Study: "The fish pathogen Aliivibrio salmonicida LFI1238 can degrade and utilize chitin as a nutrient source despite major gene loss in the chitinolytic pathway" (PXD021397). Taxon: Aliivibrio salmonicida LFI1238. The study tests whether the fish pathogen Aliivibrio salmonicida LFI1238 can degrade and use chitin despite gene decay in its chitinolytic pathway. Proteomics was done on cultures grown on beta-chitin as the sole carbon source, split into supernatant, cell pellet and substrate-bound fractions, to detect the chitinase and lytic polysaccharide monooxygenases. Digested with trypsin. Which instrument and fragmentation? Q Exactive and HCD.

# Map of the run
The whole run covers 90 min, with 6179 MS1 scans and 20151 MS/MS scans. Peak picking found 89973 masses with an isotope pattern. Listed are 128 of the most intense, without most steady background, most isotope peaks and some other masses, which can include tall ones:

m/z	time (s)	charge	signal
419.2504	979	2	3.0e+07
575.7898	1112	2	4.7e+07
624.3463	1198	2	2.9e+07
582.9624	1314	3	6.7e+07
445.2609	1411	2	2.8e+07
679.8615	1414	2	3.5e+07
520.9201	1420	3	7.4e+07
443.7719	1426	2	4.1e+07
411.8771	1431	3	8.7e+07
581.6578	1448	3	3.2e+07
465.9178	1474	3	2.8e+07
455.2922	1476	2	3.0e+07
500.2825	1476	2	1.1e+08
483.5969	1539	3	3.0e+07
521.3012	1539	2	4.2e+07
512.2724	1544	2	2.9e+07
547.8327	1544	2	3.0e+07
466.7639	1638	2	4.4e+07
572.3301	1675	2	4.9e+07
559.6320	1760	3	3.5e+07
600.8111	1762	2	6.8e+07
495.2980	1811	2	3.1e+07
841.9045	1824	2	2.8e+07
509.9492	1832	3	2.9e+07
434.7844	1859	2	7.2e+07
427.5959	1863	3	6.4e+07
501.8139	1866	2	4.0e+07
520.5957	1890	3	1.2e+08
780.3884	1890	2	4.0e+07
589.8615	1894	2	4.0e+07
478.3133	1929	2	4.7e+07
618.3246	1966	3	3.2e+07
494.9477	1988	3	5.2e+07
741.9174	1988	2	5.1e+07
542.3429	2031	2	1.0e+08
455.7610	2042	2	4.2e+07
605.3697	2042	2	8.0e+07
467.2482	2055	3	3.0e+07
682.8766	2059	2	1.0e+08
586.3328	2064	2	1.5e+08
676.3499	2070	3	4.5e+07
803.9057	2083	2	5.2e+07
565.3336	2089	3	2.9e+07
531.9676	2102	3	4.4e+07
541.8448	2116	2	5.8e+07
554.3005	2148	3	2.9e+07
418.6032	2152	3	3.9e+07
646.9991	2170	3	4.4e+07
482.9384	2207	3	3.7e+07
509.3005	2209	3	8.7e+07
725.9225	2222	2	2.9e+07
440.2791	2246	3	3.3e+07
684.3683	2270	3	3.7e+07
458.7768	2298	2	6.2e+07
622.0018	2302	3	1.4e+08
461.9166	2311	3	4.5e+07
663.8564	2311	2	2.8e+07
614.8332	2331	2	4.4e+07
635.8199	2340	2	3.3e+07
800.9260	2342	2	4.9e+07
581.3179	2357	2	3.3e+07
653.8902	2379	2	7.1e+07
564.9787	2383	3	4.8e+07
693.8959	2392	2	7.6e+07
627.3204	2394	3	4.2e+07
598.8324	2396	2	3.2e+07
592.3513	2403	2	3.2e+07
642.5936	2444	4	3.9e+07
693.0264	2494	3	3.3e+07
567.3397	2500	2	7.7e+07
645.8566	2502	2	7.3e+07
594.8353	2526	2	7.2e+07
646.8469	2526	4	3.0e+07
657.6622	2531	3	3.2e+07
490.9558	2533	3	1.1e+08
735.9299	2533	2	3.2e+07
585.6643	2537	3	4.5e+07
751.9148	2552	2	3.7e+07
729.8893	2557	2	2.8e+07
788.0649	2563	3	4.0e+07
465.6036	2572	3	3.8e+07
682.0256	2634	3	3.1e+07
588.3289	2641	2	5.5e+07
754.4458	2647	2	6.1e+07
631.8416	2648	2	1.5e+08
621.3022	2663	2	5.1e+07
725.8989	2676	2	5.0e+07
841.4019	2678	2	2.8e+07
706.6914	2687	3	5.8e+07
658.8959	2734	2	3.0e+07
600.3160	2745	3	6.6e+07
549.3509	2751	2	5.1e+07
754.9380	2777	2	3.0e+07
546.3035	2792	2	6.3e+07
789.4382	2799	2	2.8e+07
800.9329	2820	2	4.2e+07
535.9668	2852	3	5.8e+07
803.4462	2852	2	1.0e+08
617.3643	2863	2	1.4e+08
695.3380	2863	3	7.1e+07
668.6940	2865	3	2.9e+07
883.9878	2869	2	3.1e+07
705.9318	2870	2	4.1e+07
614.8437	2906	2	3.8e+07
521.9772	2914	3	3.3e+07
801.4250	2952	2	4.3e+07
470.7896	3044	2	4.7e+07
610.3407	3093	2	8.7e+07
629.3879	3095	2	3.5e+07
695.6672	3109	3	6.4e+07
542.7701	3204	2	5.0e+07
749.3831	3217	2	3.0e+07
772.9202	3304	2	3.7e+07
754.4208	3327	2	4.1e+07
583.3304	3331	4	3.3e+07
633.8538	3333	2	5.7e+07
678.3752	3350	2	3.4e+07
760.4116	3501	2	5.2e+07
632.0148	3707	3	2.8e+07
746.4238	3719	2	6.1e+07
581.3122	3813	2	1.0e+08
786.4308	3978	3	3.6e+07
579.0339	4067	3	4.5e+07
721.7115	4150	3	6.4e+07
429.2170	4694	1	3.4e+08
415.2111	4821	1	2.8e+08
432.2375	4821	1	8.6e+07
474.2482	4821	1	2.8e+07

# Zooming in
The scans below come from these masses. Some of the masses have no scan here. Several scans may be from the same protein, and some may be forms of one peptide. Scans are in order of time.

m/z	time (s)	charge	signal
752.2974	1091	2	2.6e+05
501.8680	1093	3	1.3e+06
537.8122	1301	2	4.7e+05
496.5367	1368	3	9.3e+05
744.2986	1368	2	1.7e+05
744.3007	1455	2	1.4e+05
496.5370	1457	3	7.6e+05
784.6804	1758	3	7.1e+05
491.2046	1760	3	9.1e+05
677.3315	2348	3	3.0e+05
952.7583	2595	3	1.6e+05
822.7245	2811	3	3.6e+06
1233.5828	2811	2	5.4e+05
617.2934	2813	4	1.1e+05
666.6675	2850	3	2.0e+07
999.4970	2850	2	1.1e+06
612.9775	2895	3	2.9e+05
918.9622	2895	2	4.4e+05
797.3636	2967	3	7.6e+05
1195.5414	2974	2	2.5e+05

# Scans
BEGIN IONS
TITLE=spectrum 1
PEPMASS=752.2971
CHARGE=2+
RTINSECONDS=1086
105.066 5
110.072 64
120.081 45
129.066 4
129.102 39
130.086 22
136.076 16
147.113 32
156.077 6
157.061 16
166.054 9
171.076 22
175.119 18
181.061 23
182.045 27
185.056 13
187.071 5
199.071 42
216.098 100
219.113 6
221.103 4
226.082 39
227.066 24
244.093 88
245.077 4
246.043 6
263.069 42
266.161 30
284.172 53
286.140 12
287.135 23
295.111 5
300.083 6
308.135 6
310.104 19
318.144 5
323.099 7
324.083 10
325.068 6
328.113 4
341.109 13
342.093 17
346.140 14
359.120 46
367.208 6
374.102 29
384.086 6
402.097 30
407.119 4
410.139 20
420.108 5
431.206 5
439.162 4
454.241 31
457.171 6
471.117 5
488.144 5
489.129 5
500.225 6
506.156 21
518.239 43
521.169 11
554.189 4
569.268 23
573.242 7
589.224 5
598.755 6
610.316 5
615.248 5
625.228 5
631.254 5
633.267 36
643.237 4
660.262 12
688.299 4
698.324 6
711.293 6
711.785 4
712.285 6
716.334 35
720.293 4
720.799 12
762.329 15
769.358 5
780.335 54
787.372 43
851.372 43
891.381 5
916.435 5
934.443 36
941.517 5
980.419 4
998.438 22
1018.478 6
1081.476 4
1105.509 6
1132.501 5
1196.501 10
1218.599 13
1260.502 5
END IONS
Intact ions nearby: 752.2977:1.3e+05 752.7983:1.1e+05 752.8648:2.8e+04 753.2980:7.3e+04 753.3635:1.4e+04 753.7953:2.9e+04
Assignments: 110.07: imm H, 120.08: imm F, 129.10: y1-H2O+, 130.09: y1-NH3+, 147.11: y1+, 216.10: a2+, 219.11: internal FA, 226.08: b2-H2O+, 227.07: b2-NH3+, 244.09: b2+, 245.08: internal ED, 263.07: internal DM[+15.9949], 266.16: y2-H2O+, 284.17: y2+, 295.11: internal M[+15.9949]F, 341.11: b3-H2O+, 342.09: b3-NH3+, 359.12: b3+, 367.21: y3-CH4SO+, 410.14: internal DM[+15.9949]F, 431.21: y3+, 454.24: y4-CH4SO+, 488.14: b4-H2O+, 489.13: b4-NH3+, 500.23: y4-H2O+, 506.16: b4+, 518.24: y4+, 569.27: y5-CH4SO+, 573.24: y9++, 589.22: b5-CH4SO+, 633.27: y5+, 660.26: b6-CH4SO+, 716.33: y6-CH4SO+, 762.33: y6-H2O+, 780.34: y6+, 787.37: y7-CH4SO+, 851.37: y7+, 934.44: y8-CH4SO+, 998.44: y8+, 1081.48: y9-CH4SO+, 1196.50: y10-CH4SO+, 1260.50: y10+
Top candidate: NEDM[+15.9949]FAFDSM[+15.9949]HK (confidence 0.99)
Protein: Outer membrane protein (VSAL_I1132, B6EJ86)

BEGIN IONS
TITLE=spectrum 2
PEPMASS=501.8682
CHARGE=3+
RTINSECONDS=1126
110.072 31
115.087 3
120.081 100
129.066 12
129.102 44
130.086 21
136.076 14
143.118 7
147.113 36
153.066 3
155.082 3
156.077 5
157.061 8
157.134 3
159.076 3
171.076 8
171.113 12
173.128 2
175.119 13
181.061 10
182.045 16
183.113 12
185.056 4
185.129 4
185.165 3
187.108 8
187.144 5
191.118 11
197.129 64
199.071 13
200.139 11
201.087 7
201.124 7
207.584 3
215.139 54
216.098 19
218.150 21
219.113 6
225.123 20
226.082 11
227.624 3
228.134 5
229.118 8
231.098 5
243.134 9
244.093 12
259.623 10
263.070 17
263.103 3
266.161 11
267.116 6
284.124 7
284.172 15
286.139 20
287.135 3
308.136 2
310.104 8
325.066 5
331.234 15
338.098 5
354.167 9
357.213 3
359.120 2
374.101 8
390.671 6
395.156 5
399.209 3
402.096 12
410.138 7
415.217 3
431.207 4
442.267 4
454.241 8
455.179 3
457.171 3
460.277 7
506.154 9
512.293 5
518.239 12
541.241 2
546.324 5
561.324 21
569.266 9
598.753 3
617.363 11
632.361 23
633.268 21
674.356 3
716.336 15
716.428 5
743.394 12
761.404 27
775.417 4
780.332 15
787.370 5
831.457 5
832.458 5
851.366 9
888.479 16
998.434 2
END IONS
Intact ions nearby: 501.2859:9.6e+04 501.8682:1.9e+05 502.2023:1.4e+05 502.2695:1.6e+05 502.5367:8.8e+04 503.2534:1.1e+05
The same neutral mass as scan 1, in a different charge state. Shared peaks include that scan's y1+, y2+, y3+, y4+, y5+, y6+, y7+ and y8+.
Assignments: 110.07: imm H, 120.08: imm F, 129.10: y1-H2O+, 130.09: y1-NH3+, 147.11: y1+, 216.10: a2+, 226.08: b2-H2O+, 227.62: y4-CH4SO++, 244.09: b2+, 259.62: y4++, 266.16: y2-H2O+, 284.17: y2+, 359.12: b3+, 390.67: y6++, 410.14: internal DM[+15.9949]F, 431.21: y3+, 454.24: y4-CH4SO+, 506.15: b4+, 518.24: y4+, 569.27: y5-CH4SO+, 633.27: y5+, 716.34: y6-CH4SO+, 780.33: y6+, 787.37: y7-CH4SO+, 851.37: y7+, 998.43: y8+
Top candidate: NEDM[+15.9949]FAFDSM[+15.9949]HK (confidence 0.99)
Protein: Outer membrane protein (VSAL_I1132, B6EJ86)

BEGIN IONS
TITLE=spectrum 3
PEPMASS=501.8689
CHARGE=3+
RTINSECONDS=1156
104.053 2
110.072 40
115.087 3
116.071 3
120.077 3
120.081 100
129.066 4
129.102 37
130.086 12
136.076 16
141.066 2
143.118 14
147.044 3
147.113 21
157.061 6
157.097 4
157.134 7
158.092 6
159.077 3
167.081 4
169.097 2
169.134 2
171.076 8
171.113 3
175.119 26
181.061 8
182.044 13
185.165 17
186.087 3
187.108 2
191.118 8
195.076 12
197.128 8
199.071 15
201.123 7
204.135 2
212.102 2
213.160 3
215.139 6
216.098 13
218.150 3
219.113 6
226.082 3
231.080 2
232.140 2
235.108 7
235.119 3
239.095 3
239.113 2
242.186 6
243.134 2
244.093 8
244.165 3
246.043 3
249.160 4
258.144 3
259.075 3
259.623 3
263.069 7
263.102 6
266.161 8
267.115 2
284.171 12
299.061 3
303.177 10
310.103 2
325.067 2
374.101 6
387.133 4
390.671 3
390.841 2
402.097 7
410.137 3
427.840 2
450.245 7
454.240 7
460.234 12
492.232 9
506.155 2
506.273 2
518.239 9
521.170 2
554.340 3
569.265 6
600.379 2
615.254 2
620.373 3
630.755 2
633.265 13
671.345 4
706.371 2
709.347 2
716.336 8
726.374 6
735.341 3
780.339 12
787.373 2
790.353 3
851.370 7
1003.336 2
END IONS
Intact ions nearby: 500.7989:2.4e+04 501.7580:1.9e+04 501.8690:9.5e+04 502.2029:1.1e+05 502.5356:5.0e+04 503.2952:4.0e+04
Same precursor as scan 2. Recurring here: that scan's y1+, y2+, y4+, y4++, y5+, y6+, y6++ and y7+.
Assignments: 104.05: imm M, 110.07: imm H, 120.08: imm F, 129.10: y1-H2O+, 130.09: y1-NH3+, 147.11: y1+, 216.10: a2+, 226.08: b2-H2O+, 244.09: b2+, 259.62: y4++, 266.16: y2-H2O+, 284.17: y2+, 390.67: y6++, 410.14: internal DM[+15.9949]F, 454.24: y4-CH4SO+, 506.16: b4+, 518.24: y4+, 569.27: y5-CH4SO+, 615.25: y5-H2O+, 630.76: y10++, 633.27: y5+, 716.34: y6-CH4SO+, 780.34: y6+, 787.37: y7-CH4SO+, 851.37: y7+
Top candidate: NEDM[+15.9949]FAFDSM[+15.9949]HK (confidence 0.99)
Protein: Outer membrane protein (VSAL_I1132, B6EJ86)

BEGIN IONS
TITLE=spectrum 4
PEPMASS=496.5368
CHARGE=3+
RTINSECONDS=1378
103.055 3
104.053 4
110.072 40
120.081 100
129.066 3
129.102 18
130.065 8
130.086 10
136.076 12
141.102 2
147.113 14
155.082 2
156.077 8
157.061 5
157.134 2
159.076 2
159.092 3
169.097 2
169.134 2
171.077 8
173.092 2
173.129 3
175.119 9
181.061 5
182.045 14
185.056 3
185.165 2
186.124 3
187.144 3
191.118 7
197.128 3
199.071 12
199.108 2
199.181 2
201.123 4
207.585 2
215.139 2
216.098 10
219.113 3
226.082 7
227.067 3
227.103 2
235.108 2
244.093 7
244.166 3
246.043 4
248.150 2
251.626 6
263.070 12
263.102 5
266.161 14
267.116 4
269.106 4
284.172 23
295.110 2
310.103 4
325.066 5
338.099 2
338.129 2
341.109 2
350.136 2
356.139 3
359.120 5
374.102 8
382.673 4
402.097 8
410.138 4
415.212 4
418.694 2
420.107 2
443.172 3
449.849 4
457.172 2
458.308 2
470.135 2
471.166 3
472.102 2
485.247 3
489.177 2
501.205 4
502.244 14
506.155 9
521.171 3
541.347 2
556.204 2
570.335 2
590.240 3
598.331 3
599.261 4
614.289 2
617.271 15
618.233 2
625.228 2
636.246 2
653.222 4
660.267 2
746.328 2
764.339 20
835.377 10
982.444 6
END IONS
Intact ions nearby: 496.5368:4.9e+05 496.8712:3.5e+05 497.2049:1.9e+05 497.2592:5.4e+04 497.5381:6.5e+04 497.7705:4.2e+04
Against scan 1, this peptide measures about 15.99 Da lighter. Recurring here: scan 1's b2+, b3+, b4+, y1+ and y2+. Shifted by that mass: scan 1's y3+ to 415.21, y4+ to 502.24, y5+ to 617.27, y6+ to 764.34, y7+ to 835.38.
Assignments: 104.05: imm M, 110.07: imm H, 120.08: imm F, 129.10: y1-H2O+, 130.09: y1-NH3+, 147.11: y1+, 191.12: internal FA-CO, 216.10: a2+, 219.11: internal FA, 226.08: b2-H2O+, 227.07: b2-NH3+, 235.11: internal FD-CO, 244.09: b2+, 251.63: y4++, 263.07: internal DM[+15.9949], 263.10: internal FD, 266.16: y2-H2O+, 267.12: internal M[+15.9949]F-CO, 269.11: internal MH, 284.17: y2+, 295.11: internal M[+15.9949]F, 338.13: internal SMH-H2O, 341.11: b3-H2O+, 350.14: internal FDS, 356.14: internal SMH, 359.12: b3+, 382.67: y6++, 410.14: internal DM[+15.9949]F, 415.21: y3+, 471.17: internal DSMH, 502.24: y4+, 506.16: b4+, 599.26: y5-H2O+, 617.27: y5+, 625.23: a5+, 653.22: b5+, 660.27: b6-CH4SO+, 746.33: y6-H2O+, 764.34: y6+, 835.38: y7+, 982.44: y8+
Top candidate: NEDM[+15.9949]FAFDSMHK (confidence 0.99)
Protein: Outer membrane protein (VSAL_I1132, B6EJ86)

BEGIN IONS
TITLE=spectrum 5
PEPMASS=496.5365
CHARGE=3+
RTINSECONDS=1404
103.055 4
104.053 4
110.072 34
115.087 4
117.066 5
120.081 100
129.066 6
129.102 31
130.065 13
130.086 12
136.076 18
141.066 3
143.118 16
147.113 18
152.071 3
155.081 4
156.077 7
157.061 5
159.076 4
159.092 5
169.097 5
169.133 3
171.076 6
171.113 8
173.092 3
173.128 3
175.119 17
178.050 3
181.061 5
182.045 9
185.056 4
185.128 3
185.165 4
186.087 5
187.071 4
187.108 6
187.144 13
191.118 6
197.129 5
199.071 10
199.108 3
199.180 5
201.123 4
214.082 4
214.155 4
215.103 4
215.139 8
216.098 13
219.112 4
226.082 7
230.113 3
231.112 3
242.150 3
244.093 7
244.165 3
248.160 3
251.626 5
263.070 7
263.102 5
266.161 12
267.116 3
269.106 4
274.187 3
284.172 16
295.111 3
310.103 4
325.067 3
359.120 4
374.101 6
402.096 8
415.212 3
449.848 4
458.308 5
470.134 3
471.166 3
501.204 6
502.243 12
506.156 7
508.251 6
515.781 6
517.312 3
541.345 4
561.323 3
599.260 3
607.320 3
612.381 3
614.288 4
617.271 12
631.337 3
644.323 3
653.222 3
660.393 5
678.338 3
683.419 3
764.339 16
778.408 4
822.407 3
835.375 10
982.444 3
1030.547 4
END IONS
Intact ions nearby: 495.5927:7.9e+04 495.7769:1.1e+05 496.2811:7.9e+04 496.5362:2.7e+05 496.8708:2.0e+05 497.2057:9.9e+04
The same precursor as scan 4 and at about the same time. Recurring here: that scan's y2+, y3+, y4+, y4++, y5+, y6+, y7+ and y8+.
Assignments: 104.05: imm M, 110.07: imm H, 120.08: imm F, 129.10: y1-H2O+, 130.09: y1-NH3+, 147.11: y1+, 216.10: a2+, 226.08: b2-H2O+, 244.09: b2+, 251.63: y4++, 266.16: y2-H2O+, 284.17: y2+, 359.12: b3+, 415.21: y3+, 471.17: internal DSMH, 502.24: y4+, 506.16: b4+, 599.26: y5-H2O+, 617.27: y5+, 653.22: b5+, 764.34: y6+, 835.38: y7+, 982.44: y8+
Top candidate: NEDM[+15.9949]FAFDSMHK (confidence 0.99)
Protein: Outer membrane protein (VSAL_I1132, B6EJ86)

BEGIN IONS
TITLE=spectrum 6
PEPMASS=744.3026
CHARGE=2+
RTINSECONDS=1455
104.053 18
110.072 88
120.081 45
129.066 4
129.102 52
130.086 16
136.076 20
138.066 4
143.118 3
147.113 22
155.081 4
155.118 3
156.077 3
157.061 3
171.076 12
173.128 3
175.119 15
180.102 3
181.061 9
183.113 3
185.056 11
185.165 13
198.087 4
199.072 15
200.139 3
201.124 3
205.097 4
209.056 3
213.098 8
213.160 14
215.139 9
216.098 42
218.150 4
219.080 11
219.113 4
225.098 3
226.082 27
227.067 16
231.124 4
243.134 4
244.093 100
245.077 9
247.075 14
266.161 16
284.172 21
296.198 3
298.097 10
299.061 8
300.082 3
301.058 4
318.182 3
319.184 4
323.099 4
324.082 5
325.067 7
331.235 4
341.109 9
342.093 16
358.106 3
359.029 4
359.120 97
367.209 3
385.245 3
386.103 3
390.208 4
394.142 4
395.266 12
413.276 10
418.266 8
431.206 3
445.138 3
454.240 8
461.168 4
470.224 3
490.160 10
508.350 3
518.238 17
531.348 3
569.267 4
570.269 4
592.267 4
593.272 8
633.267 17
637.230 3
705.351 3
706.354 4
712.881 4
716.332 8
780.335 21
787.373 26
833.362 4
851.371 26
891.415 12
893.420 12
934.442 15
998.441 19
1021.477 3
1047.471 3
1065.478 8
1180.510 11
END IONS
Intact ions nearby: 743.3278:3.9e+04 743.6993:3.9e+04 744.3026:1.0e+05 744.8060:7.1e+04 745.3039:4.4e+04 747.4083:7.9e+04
Same neutral mass as scan 4, at another charge. A modification may sit on another residue here, which would move the fragments between the two sites. The peaks in common include scan 4's b2+, b3+, y1+ and y2+.
Assignments: 104.05: imm M, 110.07: imm H, 120.08: imm F, 129.10: y1-H2O+, 130.09: y1-NH3+, 147.11: y1+, 216.10: a2+, 219.08: internal DM-CO, 219.11: internal FA, 226.08: b2-H2O+, 227.07: b2-NH3+, 244.09: b2+, 245.08: internal ED, 247.08: internal DM, 266.16: y2-H2O+, 284.17: y2+, 341.11: b3-H2O+, 342.09: b3-NH3+, 359.12: b3+, 367.21: y3-CH4SO+, 394.14: internal DMF, 431.21: y3+, 454.24: y4-CH4SO+, 490.16: b4+, 518.24: y4+, 569.27: y5-CH4SO+, 633.27: y5+, 637.23: b5+, 716.33: y6-CH4SO+, 780.34: y6+, 787.37: y7-CH4SO+, 833.36: y7-H2O+, 851.37: y7+, 934.44: y8-CH4SO+, 998.44: y8+, 1065.48: y9-CH4SO+, 1180.51: y10-CH4SO+
Top candidate: NEDMFAFDSM[+15.9949]HK (confidence 0.99)
Protein: Outer membrane protein (VSAL_I1132, B6EJ86)

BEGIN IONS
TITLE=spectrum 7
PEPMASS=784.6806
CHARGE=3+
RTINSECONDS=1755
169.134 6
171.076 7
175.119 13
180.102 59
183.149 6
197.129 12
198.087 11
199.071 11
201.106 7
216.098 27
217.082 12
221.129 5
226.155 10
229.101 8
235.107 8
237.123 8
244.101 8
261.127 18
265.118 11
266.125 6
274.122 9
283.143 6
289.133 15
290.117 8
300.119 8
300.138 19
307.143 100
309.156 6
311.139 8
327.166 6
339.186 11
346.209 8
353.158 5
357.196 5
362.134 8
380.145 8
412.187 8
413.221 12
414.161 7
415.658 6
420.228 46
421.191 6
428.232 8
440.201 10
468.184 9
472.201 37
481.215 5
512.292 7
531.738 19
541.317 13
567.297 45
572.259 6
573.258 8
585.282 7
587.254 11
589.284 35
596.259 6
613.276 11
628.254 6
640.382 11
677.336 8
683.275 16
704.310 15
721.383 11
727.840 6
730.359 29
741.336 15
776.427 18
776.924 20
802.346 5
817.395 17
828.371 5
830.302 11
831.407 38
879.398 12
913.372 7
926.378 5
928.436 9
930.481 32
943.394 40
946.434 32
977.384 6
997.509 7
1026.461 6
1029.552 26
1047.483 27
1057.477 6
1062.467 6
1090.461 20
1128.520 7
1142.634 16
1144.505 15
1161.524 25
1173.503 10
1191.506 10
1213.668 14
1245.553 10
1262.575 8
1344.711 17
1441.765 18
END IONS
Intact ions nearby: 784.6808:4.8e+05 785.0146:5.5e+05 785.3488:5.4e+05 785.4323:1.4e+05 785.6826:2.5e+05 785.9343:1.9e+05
Assignments: 197.13: b2-CH4SO+, 198.09: internal NT-H2O, 199.07: internal TD-H2O, 216.10: internal NT, 217.08: internal TD, 237.12: internal TY-CO, 261.13: b2+, 265.12: internal TY, 266.13: internal HQ, 274.12: internal LC[+57.0215], 283.14: internal YF-CO, 289.13: y2-H2O+, 290.12: y2-NH3+, 307.14: y2+, 311.14: internal YF, 353.16: internal NTH, 362.13: internal DTY-H2O, 380.15: internal DTY, 412.19: internal TYF, 420.23: y3+, 421.19: internal FLC[+57.0215], 468.18: internal HQSD, 472.20: b8++, 481.22: internal NTHQ, 567.30: y4+, 572.26: y9-H2O++, 585.28: a5+, 587.25: b10-H2O++, 596.26: b10++, 613.28: b5+, 677.34: b6-CH4SO+, 730.36: y5+, 741.34: b6+, 828.37: b7+, 831.41: y6+, 879.40: b8-CH4SO+, 943.39: b8+, 946.43: y7+, 1026.46: b9-CH4SO+, 1047.48: y8+, 1062.47: a9+, 1090.46: b9+, 1144.51: y9-NH3+, 1161.52: y9+, 1173.50: b10-H2O+, 1191.51: b10+, 1245.55: y10-NH3+, 1262.58: y10+
Top candidate: IM[+15.9949]NTHQSDFTNTDTYFLC[+57.0215]K (confidence 0.99)
Protein: Uncharacterized protein (VSAL_p840_48, B6ET19)

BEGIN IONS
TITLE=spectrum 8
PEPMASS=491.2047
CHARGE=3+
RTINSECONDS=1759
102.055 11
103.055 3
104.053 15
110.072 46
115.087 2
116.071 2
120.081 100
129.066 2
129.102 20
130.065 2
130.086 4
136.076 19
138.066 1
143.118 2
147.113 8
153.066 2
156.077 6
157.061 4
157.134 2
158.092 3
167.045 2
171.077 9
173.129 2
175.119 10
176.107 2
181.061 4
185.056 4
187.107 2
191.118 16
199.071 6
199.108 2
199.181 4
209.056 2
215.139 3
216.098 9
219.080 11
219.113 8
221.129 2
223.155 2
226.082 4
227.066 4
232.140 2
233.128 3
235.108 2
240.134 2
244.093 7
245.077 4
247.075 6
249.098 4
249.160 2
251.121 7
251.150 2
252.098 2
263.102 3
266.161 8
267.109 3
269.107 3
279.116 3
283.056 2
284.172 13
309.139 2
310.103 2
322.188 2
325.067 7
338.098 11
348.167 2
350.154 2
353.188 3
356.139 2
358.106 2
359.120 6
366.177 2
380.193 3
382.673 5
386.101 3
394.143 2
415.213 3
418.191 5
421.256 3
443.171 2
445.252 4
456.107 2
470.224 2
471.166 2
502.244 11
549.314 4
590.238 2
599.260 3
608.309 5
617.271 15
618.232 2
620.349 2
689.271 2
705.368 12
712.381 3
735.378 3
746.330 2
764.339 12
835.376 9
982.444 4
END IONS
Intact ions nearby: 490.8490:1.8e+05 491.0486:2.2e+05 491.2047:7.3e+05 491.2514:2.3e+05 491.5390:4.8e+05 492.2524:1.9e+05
Against scan 5, the neutral mass is about 16.00 Da lighter. Recurring here: scan 5's y1+, y2+, y3+, y4+, y5+, y6+, y7+ and y8+.
Assignments: 102.06: imm E, 104.05: imm M, 110.07: imm H, 120.08: imm F, 129.10: y1-H2O+, 130.09: y1-NH3+, 147.11: y1+, 191.12: internal FA-CO, 216.10: a2+, 219.08: internal SM, 219.11: internal FA, 226.08: b2-H2O+, 227.07: b2-NH3+, 235.11: internal FD-CO, 244.09: b2+, 245.08: internal ED, 247.08: internal DM, 251.12: internal MF-CO, 263.10: internal FD, 266.16: y2-H2O+, 269.11: internal MH, 279.12: internal MF, 284.17: y2+, 309.14: y5++, 350.15: internal MFA, 356.14: internal SMH, 359.12: b3+, 382.67: y6++, 394.14: internal DMF, 415.21: y3+, 418.19: y7++, 471.17: internal DSMH, 502.24: y4+, 599.26: y5-H2O+, 617.27: y5+, 746.33: y6-H2O+, 764.34: y6+, 835.38: y7+, 982.44: y8+
Top candidate: NEDMFAFDSMHK (confidence 0.99)
Protein: Outer membrane protein (VSAL_I1132, B6EJ86)

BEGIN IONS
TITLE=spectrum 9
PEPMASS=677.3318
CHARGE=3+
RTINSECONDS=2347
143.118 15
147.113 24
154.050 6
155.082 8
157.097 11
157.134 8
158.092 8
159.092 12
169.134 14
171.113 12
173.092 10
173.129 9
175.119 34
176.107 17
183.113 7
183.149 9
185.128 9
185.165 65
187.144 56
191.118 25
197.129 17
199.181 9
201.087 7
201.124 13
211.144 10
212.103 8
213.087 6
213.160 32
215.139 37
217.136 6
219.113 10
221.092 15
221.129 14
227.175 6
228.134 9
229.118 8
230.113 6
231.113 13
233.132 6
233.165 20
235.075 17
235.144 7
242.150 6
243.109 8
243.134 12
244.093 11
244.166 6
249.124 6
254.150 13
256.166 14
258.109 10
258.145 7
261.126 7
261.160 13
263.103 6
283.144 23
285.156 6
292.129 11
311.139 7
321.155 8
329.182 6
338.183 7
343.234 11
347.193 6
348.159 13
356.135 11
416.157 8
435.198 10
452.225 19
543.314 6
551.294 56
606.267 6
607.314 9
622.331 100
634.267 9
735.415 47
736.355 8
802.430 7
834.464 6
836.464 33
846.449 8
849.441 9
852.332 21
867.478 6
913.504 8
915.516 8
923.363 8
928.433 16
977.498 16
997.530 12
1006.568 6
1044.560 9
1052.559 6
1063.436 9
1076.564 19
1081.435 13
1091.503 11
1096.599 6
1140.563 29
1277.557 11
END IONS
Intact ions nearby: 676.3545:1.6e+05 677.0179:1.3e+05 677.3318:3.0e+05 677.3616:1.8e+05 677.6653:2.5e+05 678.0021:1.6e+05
Assignments: 158.09: y1-NH3+, 159.09: imm W, 175.12: y1+, 191.12: a2+, 212.10: internal ATG-H2O, 219.11: b2+, 230.11: internal ATG, 285.16: internal AVN, 321.16: y2-NH3+, 338.18: y2+, 416.16: internal YDH, 435.20: y3-NH3+, 452.23: y3+, 551.29: y4+, 606.27: a5+, 622.33: y5+, 634.27: b5+, 735.42: y6+, 836.46: y7+, 852.33: b6+, 923.36: b7+, 928.43: b16++, 1006.57: y9+, 1063.44: b9-H2O+, 1081.44: b9+, 1277.56: b11-H2O+
Top candidate: AFYDHW[+31.9898]ATGLTLAVNYR (confidence 0.90)
Protein: Outer membrane protein (VSAL_I1132, B6EJ86)

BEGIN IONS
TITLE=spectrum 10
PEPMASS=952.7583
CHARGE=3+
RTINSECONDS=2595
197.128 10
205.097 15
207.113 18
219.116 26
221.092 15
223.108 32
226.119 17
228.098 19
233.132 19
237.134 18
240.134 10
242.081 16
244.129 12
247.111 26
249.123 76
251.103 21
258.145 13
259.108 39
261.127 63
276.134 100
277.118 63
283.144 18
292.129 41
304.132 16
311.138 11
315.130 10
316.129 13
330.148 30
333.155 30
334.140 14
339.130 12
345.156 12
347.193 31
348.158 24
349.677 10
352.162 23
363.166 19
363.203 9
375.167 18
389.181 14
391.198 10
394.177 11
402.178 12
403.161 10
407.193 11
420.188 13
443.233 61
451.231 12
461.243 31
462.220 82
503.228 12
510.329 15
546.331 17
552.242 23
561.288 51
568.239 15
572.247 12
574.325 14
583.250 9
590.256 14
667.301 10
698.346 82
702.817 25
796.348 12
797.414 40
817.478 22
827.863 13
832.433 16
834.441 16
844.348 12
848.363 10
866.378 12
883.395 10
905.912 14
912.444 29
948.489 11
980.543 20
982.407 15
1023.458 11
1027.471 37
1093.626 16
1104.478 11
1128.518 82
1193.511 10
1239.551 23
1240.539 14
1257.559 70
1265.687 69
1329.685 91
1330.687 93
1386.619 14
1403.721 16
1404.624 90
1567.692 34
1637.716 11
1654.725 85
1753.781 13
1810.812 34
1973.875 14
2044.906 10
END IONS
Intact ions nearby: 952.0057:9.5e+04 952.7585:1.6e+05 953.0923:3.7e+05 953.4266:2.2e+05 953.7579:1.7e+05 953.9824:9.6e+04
Assignments: 205.10: internal GF, 221.09: internal YG, 223.11: internal SY-CO, 226.12: internal GVS-H2O, 237.13: internal VH, 244.13: internal GVS, 249.12: internal FE-CO, 251.10: internal SY, 258.15: y2-H2O+, 259.11: b2-NH3+, 276.13: b2+, 277.12: internal FE, 283.14: internal YF-CO, 292.13: internal SGF, 311.14: internal YF, 316.13: b3-NH3+, 333.16: b3+, 347.19: y3+, 349.68: y6++, 352.16: internal DVH, 363.17: internal SGFA, 391.20: internal AYGV, 402.18: b4-H2O+, 403.16: b4-NH3+, 407.19: internal YGVS, 420.19: b4+, 451.23: internal DVHV, 462.22: y4+, 503.23: b5-H2O+, 561.29: y5+, 590.26: b6-H2O+, 698.35: y6+, 702.82: y12++, 797.41: y7+, 827.86: y14++, 883.40: b9+, 905.91: y16++, 912.44: y8+, 1027.47: y9+, 1128.52: y10+, 1239.55: y11-H2O+, 1240.54: y11-NH3+, 1257.56: y11+, 1386.62: y12-H2O+, 1404.62: y12+, 1567.69: y13+, 1654.73: y14+, 1753.78: y15+, 1810.81: y16+, 1973.88: y17+, 2044.91: y18+
Top candidate: FQGSTSGFAYGVSYFETDDVHVDAEK (confidence 0.99)
Protein: Outer membrane protein (VSAL_I1132, B6EJ86)
Another precursor seems to contribute: M[+15.9949]LSLIPTAEVPVTNM[+15.9949]VR/2 at m/z 952.01, with 261.13: b2+, 348.16: b3+, 461.24: b4+, 574.33: b5+, 832.43: y7+, 1329.69: y12+

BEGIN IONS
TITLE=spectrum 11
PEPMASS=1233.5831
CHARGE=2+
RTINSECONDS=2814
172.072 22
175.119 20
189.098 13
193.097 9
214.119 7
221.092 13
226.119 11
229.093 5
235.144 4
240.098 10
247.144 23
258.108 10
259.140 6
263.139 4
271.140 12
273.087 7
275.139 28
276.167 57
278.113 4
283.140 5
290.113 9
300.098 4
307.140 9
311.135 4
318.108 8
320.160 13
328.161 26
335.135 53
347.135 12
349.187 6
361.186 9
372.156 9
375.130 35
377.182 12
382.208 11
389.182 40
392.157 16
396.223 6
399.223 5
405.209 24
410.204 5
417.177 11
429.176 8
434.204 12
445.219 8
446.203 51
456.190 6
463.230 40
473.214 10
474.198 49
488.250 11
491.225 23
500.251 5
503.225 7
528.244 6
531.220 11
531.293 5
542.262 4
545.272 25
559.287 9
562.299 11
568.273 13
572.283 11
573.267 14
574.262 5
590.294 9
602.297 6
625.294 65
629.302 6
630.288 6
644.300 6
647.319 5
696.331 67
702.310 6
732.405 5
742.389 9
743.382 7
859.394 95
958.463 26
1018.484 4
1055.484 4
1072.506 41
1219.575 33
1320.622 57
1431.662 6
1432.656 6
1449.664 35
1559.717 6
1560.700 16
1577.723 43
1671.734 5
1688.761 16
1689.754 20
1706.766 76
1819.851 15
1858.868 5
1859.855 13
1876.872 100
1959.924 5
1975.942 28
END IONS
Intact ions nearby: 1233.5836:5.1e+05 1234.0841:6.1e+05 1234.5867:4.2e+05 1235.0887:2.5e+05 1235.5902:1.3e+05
Assignments: 172.07: internal NG, 175.12: y1+, 193.10: internal GY-CO, 214.12: internal VN, 221.09: internal GY, 235.14: internal YV-CO, 240.10: internal EQ-H2O, 258.11: internal EQ, 259.14: y2-NH3+, 263.14: internal YV, 271.14: b3+, 276.17: y2+, 311.14: b4-NH3+, 320.16: internal GYV, 328.16: b4+, 335.14: internal NGY, 361.19: internal FNV, 377.18: internal NVY, 399.22: internal VGIE, 405.21: y3+, 434.20: internal VNGY, 463.23: a5+, 473.21: b5-H2O+, 474.20: b5-NH3+, 491.23: b5+, 562.30: a6+, 568.27: y4+, 572.28: b6-H2O+, 573.27: b6-NH3+, 590.29: b6+, 625.29: y5+, 629.30: b7-H2O+, 630.29: b7-NH3+, 647.32: b7+, 696.33: y6+, 742.39: b8-H2O+, 859.39: y7+, 958.46: y8+, 1055.48: y9-NH3+, 1072.51: y9+, 1219.58: y10+, 1320.62: y11+, 1431.66: y12-H2O+, 1432.66: y12-H2O+ iso1, 1449.66: y12+, 1559.72: y13-H2O+, 1560.70: y13-NH3+, 1577.72: y13+, 1688.76: y14-H2O+, 1689.75: y14-NH3+, 1706.77: y14+, 1819.85: y15+, 1858.87: y16-H2O+, 1859.86: y16-NH3+, 1876.87: y16+, 1975.94: y17+
Top candidate: GVNGYVGIEQETFNVYAGYETR (confidence 0.99)
Protein: Outer membrane protein (VSAL_I1132, B6EJ86)

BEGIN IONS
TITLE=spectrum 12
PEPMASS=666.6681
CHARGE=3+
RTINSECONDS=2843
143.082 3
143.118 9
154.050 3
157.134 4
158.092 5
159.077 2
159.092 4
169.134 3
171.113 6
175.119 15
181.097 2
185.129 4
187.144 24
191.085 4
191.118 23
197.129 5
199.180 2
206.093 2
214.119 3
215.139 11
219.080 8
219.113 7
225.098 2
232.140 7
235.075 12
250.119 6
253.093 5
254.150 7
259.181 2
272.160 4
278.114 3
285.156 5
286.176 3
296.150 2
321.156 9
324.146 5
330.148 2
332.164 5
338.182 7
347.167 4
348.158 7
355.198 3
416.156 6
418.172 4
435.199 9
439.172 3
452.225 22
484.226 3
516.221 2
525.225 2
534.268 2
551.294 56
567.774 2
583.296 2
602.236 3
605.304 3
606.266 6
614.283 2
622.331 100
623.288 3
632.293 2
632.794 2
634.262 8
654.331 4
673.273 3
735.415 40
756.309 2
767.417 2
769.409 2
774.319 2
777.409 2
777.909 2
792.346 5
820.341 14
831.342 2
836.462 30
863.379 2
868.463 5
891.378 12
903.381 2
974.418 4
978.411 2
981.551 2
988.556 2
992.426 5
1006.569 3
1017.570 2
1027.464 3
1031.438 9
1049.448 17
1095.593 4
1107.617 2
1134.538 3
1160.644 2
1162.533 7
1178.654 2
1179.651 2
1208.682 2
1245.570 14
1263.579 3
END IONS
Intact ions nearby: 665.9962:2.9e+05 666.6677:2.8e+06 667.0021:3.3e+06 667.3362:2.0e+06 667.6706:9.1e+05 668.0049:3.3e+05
Against scan 9, the neutral mass is about 31.99 Da lighter. Shared peaks include scan 9's y1+, y2+, y3+, y4+, y5+, y6+, y7+ and y9+. Shifted by that mass: that scan's b6+ to 820.34, b7+ to 891.38, b9+ to 1049.45.
Assignments: 143.12: internal GL-CO, 157.13: internal LA-CO, 158.09: y1-NH3+, 159.08: internal TG, 159.09: imm W, 171.11: internal GL, 175.12: y1+, 185.13: internal LA, 187.14: internal LT-CO, 191.12: a2+, 197.13: internal LT-H2O, 214.12: internal VN, 215.14: internal LT, 219.11: b2+, 225.10: internal DH-CO, 250.12: internal NY-CO, 253.09: internal DH, 254.15: internal TGL-H2O, 272.16: internal TGL, 278.11: internal NY, 285.16: internal AVN, 286.18: internal TLA, 296.15: internal HW-CO, 321.16: y2-NH3+, 324.15: internal HW, 338.18: y2+, 416.16: internal YDH, 435.20: y3-NH3+, 439.17: internal DHW, 452.23: y3+, 516.22: b9-H2O++, 525.23: b9++, 534.27: y4-NH3+, 551.29: y4+, 602.24: internal YDHW, 605.30: y5-NH3+, 606.27: a5+, 622.33: y5+, 623.29: b11-H2O++, 632.29: b11++, 632.79: b11++ iso1, 634.26: b5+, 735.42: y6+, 792.35: a6+, 820.34: b6+, 836.46: y7+, 863.38: a7+, 891.38: b7+, 974.42: b8-H2O+, 988.56: y9-H2O+, 992.43: b8+, 1006.57: y9+, 1031.44: b9-H2O+, 1049.45: b9+, 1107.62: y10+, 1134.54: a10+, 1160.64: y11-H2O+, 1162.53: b10+, 1178.65: y11+, 1179.65: y11+ iso1, 1245.57: b11-H2O+, 1263.58: b11+
Top candidate: AFYDHWATGLTLAVNYR (confidence 0.99)
Protein: Outer membrane protein (VSAL_I1132, B6EJ86)

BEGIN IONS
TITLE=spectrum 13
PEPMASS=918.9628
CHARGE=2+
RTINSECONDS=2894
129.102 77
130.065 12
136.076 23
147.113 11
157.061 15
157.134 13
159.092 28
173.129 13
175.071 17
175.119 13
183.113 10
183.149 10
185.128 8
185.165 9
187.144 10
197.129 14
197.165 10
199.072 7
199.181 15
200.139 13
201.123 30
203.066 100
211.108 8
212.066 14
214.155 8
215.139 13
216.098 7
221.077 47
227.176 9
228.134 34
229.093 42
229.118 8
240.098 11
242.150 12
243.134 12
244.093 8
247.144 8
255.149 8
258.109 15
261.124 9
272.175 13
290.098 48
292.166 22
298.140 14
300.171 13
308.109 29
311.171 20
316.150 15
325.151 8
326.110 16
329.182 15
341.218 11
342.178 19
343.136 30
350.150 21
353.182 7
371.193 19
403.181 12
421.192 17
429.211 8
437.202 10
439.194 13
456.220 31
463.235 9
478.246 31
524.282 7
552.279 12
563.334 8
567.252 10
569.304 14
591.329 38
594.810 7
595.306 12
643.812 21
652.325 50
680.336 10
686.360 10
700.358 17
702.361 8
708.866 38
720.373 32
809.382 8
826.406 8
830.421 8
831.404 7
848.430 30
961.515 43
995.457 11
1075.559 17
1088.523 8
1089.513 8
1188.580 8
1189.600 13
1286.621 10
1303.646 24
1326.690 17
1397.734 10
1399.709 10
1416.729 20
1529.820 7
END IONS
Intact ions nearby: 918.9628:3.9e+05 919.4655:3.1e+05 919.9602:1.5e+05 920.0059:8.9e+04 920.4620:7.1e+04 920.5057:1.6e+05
Assignments: 136.08: imm Y, 159.09: imm W, 173.13: internal LS-CO, 183.11: internal LS-H2O, 199.18: internal LL-CO, 200.14: internal IN-CO, 201.12: internal LS, 203.07: y2-H2O+, 214.16: internal QI-CO, 215.14: internal LE-CO, 221.08: y2+, 227.18: internal LL, 228.13: internal IN, 229.09: internal NN, 240.10: internal EQ-H2O, 242.15: internal QI, 243.13: internal LE, 258.11: internal EQ, 272.18: internal WL-CO, 290.10: y3-H2O+, 292.17: b2+, 298.14: internal LSD-H2O, 300.17: internal WL, 308.11: y3+, 316.15: internal LSD, 341.22: internal NLL, 342.18: internal INN, 343.14: internal NNN, 350.15: internal YW, 353.18: internal LEQ-H2O, 371.19: internal LEQ, 403.18: y4-H2O+, 421.19: y4+, 429.21: internal WLE, 456.22: internal INNN, 463.24: internal YWL, 478.25: b3+, 563.33: a4+, 591.33: b4+, 595.31: b9++, 643.81: b10-NH3++, 652.33: b10++, 700.36: b11-NH3++, 702.36: b5-H2O+, 708.87: b11++, 720.37: b5+, 830.42: b6-H2O+, 831.40: b6-NH3+, 848.43: b6+, 961.52: b7+, 1075.56: b8+, 1189.60: b9+, 1286.62: b10-NH3+, 1303.65: b10+, 1399.71: b11-NH3+, 1416.73: b11+, 1529.82: b12+
Top candidate: KYWLEQINNNLLSDS (confidence 0.99)
Protein: Uncharacterized protein (VSAL_p840_48, B6ET19)

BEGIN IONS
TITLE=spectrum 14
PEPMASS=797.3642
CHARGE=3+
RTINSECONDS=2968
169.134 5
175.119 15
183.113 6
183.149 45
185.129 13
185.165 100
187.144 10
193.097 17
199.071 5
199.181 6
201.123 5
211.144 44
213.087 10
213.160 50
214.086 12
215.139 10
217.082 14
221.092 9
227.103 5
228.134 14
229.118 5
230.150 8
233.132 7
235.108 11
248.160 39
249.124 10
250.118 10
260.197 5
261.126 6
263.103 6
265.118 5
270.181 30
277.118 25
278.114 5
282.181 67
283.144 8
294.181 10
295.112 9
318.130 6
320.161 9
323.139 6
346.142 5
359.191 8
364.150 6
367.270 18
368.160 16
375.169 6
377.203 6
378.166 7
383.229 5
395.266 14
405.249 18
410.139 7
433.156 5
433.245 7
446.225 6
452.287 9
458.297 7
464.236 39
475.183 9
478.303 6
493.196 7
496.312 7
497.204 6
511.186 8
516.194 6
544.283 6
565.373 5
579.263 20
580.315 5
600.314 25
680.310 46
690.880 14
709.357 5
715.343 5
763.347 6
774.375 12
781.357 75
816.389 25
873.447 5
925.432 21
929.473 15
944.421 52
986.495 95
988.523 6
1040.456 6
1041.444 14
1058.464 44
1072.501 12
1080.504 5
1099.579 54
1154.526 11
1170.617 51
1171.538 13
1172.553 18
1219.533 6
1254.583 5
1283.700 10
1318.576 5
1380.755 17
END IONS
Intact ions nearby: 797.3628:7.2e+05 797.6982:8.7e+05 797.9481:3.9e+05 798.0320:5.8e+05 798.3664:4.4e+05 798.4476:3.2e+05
Assignments: 185.17: a2+, 213.16: b2+, 230.15: y2-H2O+, 248.16: y2+, 270.18: b3+, 318.13: internal TTD, 320.16: internal VGY, 346.14: internal TDF-H2O, 359.19: y3-H2O+, 364.15: internal TDF, 368.16: internal GYF, 375.17: internal M[+15.9949]LN, 377.20: y3+, 378.17: internal FET, 405.25: a4+, 410.14: internal DFM[+15.9949], 433.16: internal TDSE, 433.25: b4+, 446.23: y4-H2O+, 464.24: y4+, 493.20: internal FETD, 497.20: internal GYFE, 511.19: internal TDFM[+15.9949], 579.26: y5+, 580.32: b5+, 680.31: y6+, 709.36: b6+, 763.35: y7-H2O+, 781.36: y7+, 925.43: b8+, 944.42: y8+, 1040.46: y9-H2O+, 1041.44: y9-NH3+, 1058.46: y9+, 1072.50: b9+, 1154.53: y10-NH3+, 1171.54: y10+, 1219.53: b10+, 1254.58: y11-CH4SO+, 1318.58: y11+
Top candidate: IVGYFETDFM[+15.9949]LNYTTDSETK (confidence 0.99)
Protein: Outer membrane protein (VSAL_I1132, B6EJ86)

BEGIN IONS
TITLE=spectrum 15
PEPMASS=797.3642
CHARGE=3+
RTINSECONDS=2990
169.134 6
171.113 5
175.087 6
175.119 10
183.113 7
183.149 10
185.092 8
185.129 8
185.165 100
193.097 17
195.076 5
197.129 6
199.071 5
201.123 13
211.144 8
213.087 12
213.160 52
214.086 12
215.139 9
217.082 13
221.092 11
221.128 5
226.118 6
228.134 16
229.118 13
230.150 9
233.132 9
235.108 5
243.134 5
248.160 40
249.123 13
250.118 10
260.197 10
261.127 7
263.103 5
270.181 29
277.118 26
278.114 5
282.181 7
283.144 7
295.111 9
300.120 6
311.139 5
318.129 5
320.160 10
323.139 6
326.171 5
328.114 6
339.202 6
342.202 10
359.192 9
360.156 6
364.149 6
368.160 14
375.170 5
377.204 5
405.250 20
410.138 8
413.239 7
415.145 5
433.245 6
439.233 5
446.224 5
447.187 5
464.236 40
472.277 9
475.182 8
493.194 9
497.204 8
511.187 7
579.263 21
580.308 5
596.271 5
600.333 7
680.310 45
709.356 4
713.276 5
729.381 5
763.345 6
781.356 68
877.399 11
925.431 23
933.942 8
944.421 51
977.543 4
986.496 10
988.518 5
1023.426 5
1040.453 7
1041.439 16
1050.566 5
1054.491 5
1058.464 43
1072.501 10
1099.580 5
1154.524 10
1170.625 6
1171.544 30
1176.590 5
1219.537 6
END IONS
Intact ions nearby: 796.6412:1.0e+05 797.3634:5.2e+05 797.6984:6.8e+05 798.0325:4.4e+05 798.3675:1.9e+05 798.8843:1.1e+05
Same precursor as scan 14 and at about the same time. Recurring here: scan 14's y3+, y4+, y5+, y6+, y7+, y8+, y9+ and y10+.
Assignments: 185.17: a2+, 193.10: internal GY-CO, 199.07: internal TD-H2O, 213.16: b2+, 217.08: internal TD, 221.09: internal GY, 228.13: internal LN, 230.15: y2-H2O+, 233.13: internal M[+15.9949]L-CO, 235.11: internal DF-CO, 248.16: y2+, 249.12: internal FE-CO, 250.12: internal NY-CO, 261.13: internal M[+15.9949]L, 263.10: internal DF, 270.18: b3+, 277.12: internal FE, 278.11: internal NY, 283.14: internal YF-CO, 295.11: internal FM[+15.9949], 300.12: internal TTD-H2O, 311.14: internal YF, 318.13: internal TTD, 320.16: internal VGY, 359.19: y3-H2O+, 364.15: internal TDF, 368.16: internal GYF, 375.17: internal M[+15.9949]LN, 377.20: y3+, 405.25: a4+, 410.14: internal DFM[+15.9949], 433.25: b4+, 446.22: y4-H2O+, 464.24: y4+, 493.19: internal FETD, 497.20: internal GYFE, 511.19: internal TDFM[+15.9949], 579.26: y5+, 580.31: b5+, 680.31: y6+, 709.36: b6+, 763.35: y7-H2O+, 781.36: y7+, 925.43: b8+, 944.42: y8+, 1040.45: y9-H2O+, 1041.44: y9-NH3+, 1054.49: b9-H2O+, 1058.46: y9+, 1072.50: b9+, 1154.52: y10-NH3+, 1171.54: y10+, 1219.54: b10+
Top candidate: IVGYFETDFM[+15.9949]LNYTTDSETK (confidence 0.99)
Protein: Outer membrane protein (VSAL_I1132, B6EJ86)

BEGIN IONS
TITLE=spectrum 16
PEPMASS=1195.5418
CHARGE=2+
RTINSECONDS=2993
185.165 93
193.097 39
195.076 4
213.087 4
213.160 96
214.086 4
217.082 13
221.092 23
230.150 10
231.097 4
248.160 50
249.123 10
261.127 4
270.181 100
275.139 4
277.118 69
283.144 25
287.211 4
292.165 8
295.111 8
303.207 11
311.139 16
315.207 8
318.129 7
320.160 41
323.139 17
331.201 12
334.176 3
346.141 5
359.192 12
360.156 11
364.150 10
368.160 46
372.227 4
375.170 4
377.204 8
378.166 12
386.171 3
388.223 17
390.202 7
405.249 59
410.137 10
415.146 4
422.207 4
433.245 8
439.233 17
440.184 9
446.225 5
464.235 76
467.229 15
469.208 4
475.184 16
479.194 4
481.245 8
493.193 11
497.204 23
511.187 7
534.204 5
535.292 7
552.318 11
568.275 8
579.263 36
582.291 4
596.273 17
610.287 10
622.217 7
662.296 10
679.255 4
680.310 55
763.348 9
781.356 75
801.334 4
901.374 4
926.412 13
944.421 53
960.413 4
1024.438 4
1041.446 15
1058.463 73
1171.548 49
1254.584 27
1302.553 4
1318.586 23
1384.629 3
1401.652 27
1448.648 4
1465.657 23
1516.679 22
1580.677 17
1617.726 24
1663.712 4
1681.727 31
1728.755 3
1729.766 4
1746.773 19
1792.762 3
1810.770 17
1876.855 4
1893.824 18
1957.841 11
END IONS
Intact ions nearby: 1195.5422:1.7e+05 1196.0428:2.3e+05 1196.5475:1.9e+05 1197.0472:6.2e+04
Same neutral mass as scan 14, in a different charge state and at about the same time. The peaks in common include scan 14's y4+, y5+, y6+, y7+, y8+, y9+, y10+ and y11+.
Assignments: 185.17: a2+, 193.10: internal GY-CO, 213.09: internal ET-H2O, 213.16: b2+, 217.08: internal TD, 221.09: internal GY, 230.15: y2-H2O+, 231.10: internal ET, 248.16: y2+, 249.12: internal FE-CO, 261.13: internal M[+15.9949]L, 270.18: b3+, 277.12: internal FE, 283.14: internal YF-CO, 295.11: internal FM[+15.9949], 311.14: internal YF, 318.13: internal TTD, 320.16: internal VGY, 346.14: internal TDF-H2O, 359.19: y3-H2O+, 360.16: internal FET-H2O, 364.15: internal TDF, 368.16: internal GYF, 375.17: internal M[+15.9949]LN, 377.20: y3+, 378.17: internal FET, 405.25: a4+, 410.14: internal DFM[+15.9949], 433.25: b4+, 440.18: internal YFE, 446.23: y4-H2O+, 464.24: y4+, 467.23: internal VGYF, 493.19: internal FETD, 497.20: internal GYFE, 511.19: internal TDFM[+15.9949], 579.26: y5+, 662.30: y6-H2O+, 680.31: y6+, 763.35: y7-H2O+, 781.36: y7+, 926.41: y8-H2O+, 944.42: y8+, 1041.45: y9-NH3+, 1058.46: y9+, 1171.55: y10+, 1254.58: y11-CH4SO+, 1318.59: y11+, 1401.65: y12-CH4SO+, 1465.66: y12+, 1516.68: y13-CH4SO+, 1580.68: y13+, 1617.73: y14-CH4SO+, 1663.71: y14-H2O+, 1681.73: y14+, 1746.77: y15-CH4SO+, 1792.76: y15-H2O+, 1810.77: y15+, 1957.84: y16+
Top candidate: IVGYFETDFM[+15.9949]LNYTTDSETK (confidence 0.99)
Protein: Outer membrane protein (VSAL_I1132, B6EJ86)

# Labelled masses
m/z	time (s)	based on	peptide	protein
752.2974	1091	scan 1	NEDM[+15.9949]FAFDSM[+15.9949]HK	Outer membrane protein (B6EJ86)
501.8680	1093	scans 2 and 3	NEDM[+15.9949]FAFDSM[+15.9949]HK	Outer membrane protein (B6EJ86)
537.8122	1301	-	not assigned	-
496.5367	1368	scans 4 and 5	NEDM[+15.9949]FAFDSMHK	Outer membrane protein (B6EJ86)
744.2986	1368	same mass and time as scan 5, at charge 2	NEDM[+15.9949]FAFDSMHK	Outer membrane protein (B6EJ86)
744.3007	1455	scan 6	NEDMFAFDSM[+15.9949]HK	Outer membrane protein (B6EJ86)
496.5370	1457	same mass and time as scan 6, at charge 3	NEDMFAFDSM[+15.9949]HK	Outer membrane protein (B6EJ86)
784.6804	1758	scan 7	IM[+15.9949]NTHQSDFTNTDTYFLC[+57.0215]K	Uncharacterized protein (B6ET19)
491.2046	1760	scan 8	NEDMFAFDSMHK	Outer membrane protein (B6EJ86)
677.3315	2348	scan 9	AFYDHW[+31.9898]ATGLTLAVNYR	Outer membrane protein (B6EJ86)
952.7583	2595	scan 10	FQGSTSGFAYGVSYFETDDVHVDAEK	Outer membrane protein (B6EJ86)
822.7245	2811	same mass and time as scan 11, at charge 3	GVNGYVGIEQETFNVYAGYETR	Outer membrane protein (B6EJ86)
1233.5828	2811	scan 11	GVNGYVGIEQETFNVYAGYETR	Outer membrane protein (B6EJ86)
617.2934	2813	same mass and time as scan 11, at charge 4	GVNGYVGIEQETFNVYAGYETR	Outer membrane protein (B6EJ86)
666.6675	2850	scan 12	AFYDHWATGLTLAVNYR	Outer membrane protein (B6EJ86)
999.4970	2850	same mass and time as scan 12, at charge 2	AFYDHWATGLTLAVNYR	Outer membrane protein (B6EJ86)
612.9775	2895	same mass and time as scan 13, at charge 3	KYWLEQINNNLLSDS	Uncharacterized protein (B6ET19)
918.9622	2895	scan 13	KYWLEQINNNLLSDS	Uncharacterized protein (B6ET19)
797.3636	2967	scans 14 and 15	IVGYFETDFM[+15.9949]LNYTTDSETK	Outer membrane protein (B6EJ86)
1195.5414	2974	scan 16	IVGYFETDFM[+15.9949]LNYTTDSETK	Outer membrane protein (B6EJ86)

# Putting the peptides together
- Scans 1, 2, 3, 4, 5, 6, 8, 9, 10, 11, 12, 14, 15 and 16: 5 peptides of Outer membrane protein (VSAL_I1132, B6EJ86). These scans cover residues 29-40, 61-77, 81-100 and 168-215 of its 332 residues.
- Scans 7 and 13: 2 peptides of Uncharacterized protein (VSAL_p840_48, B6ET19). These scans cover residues 70-88 and 108-122 of its 122 residues.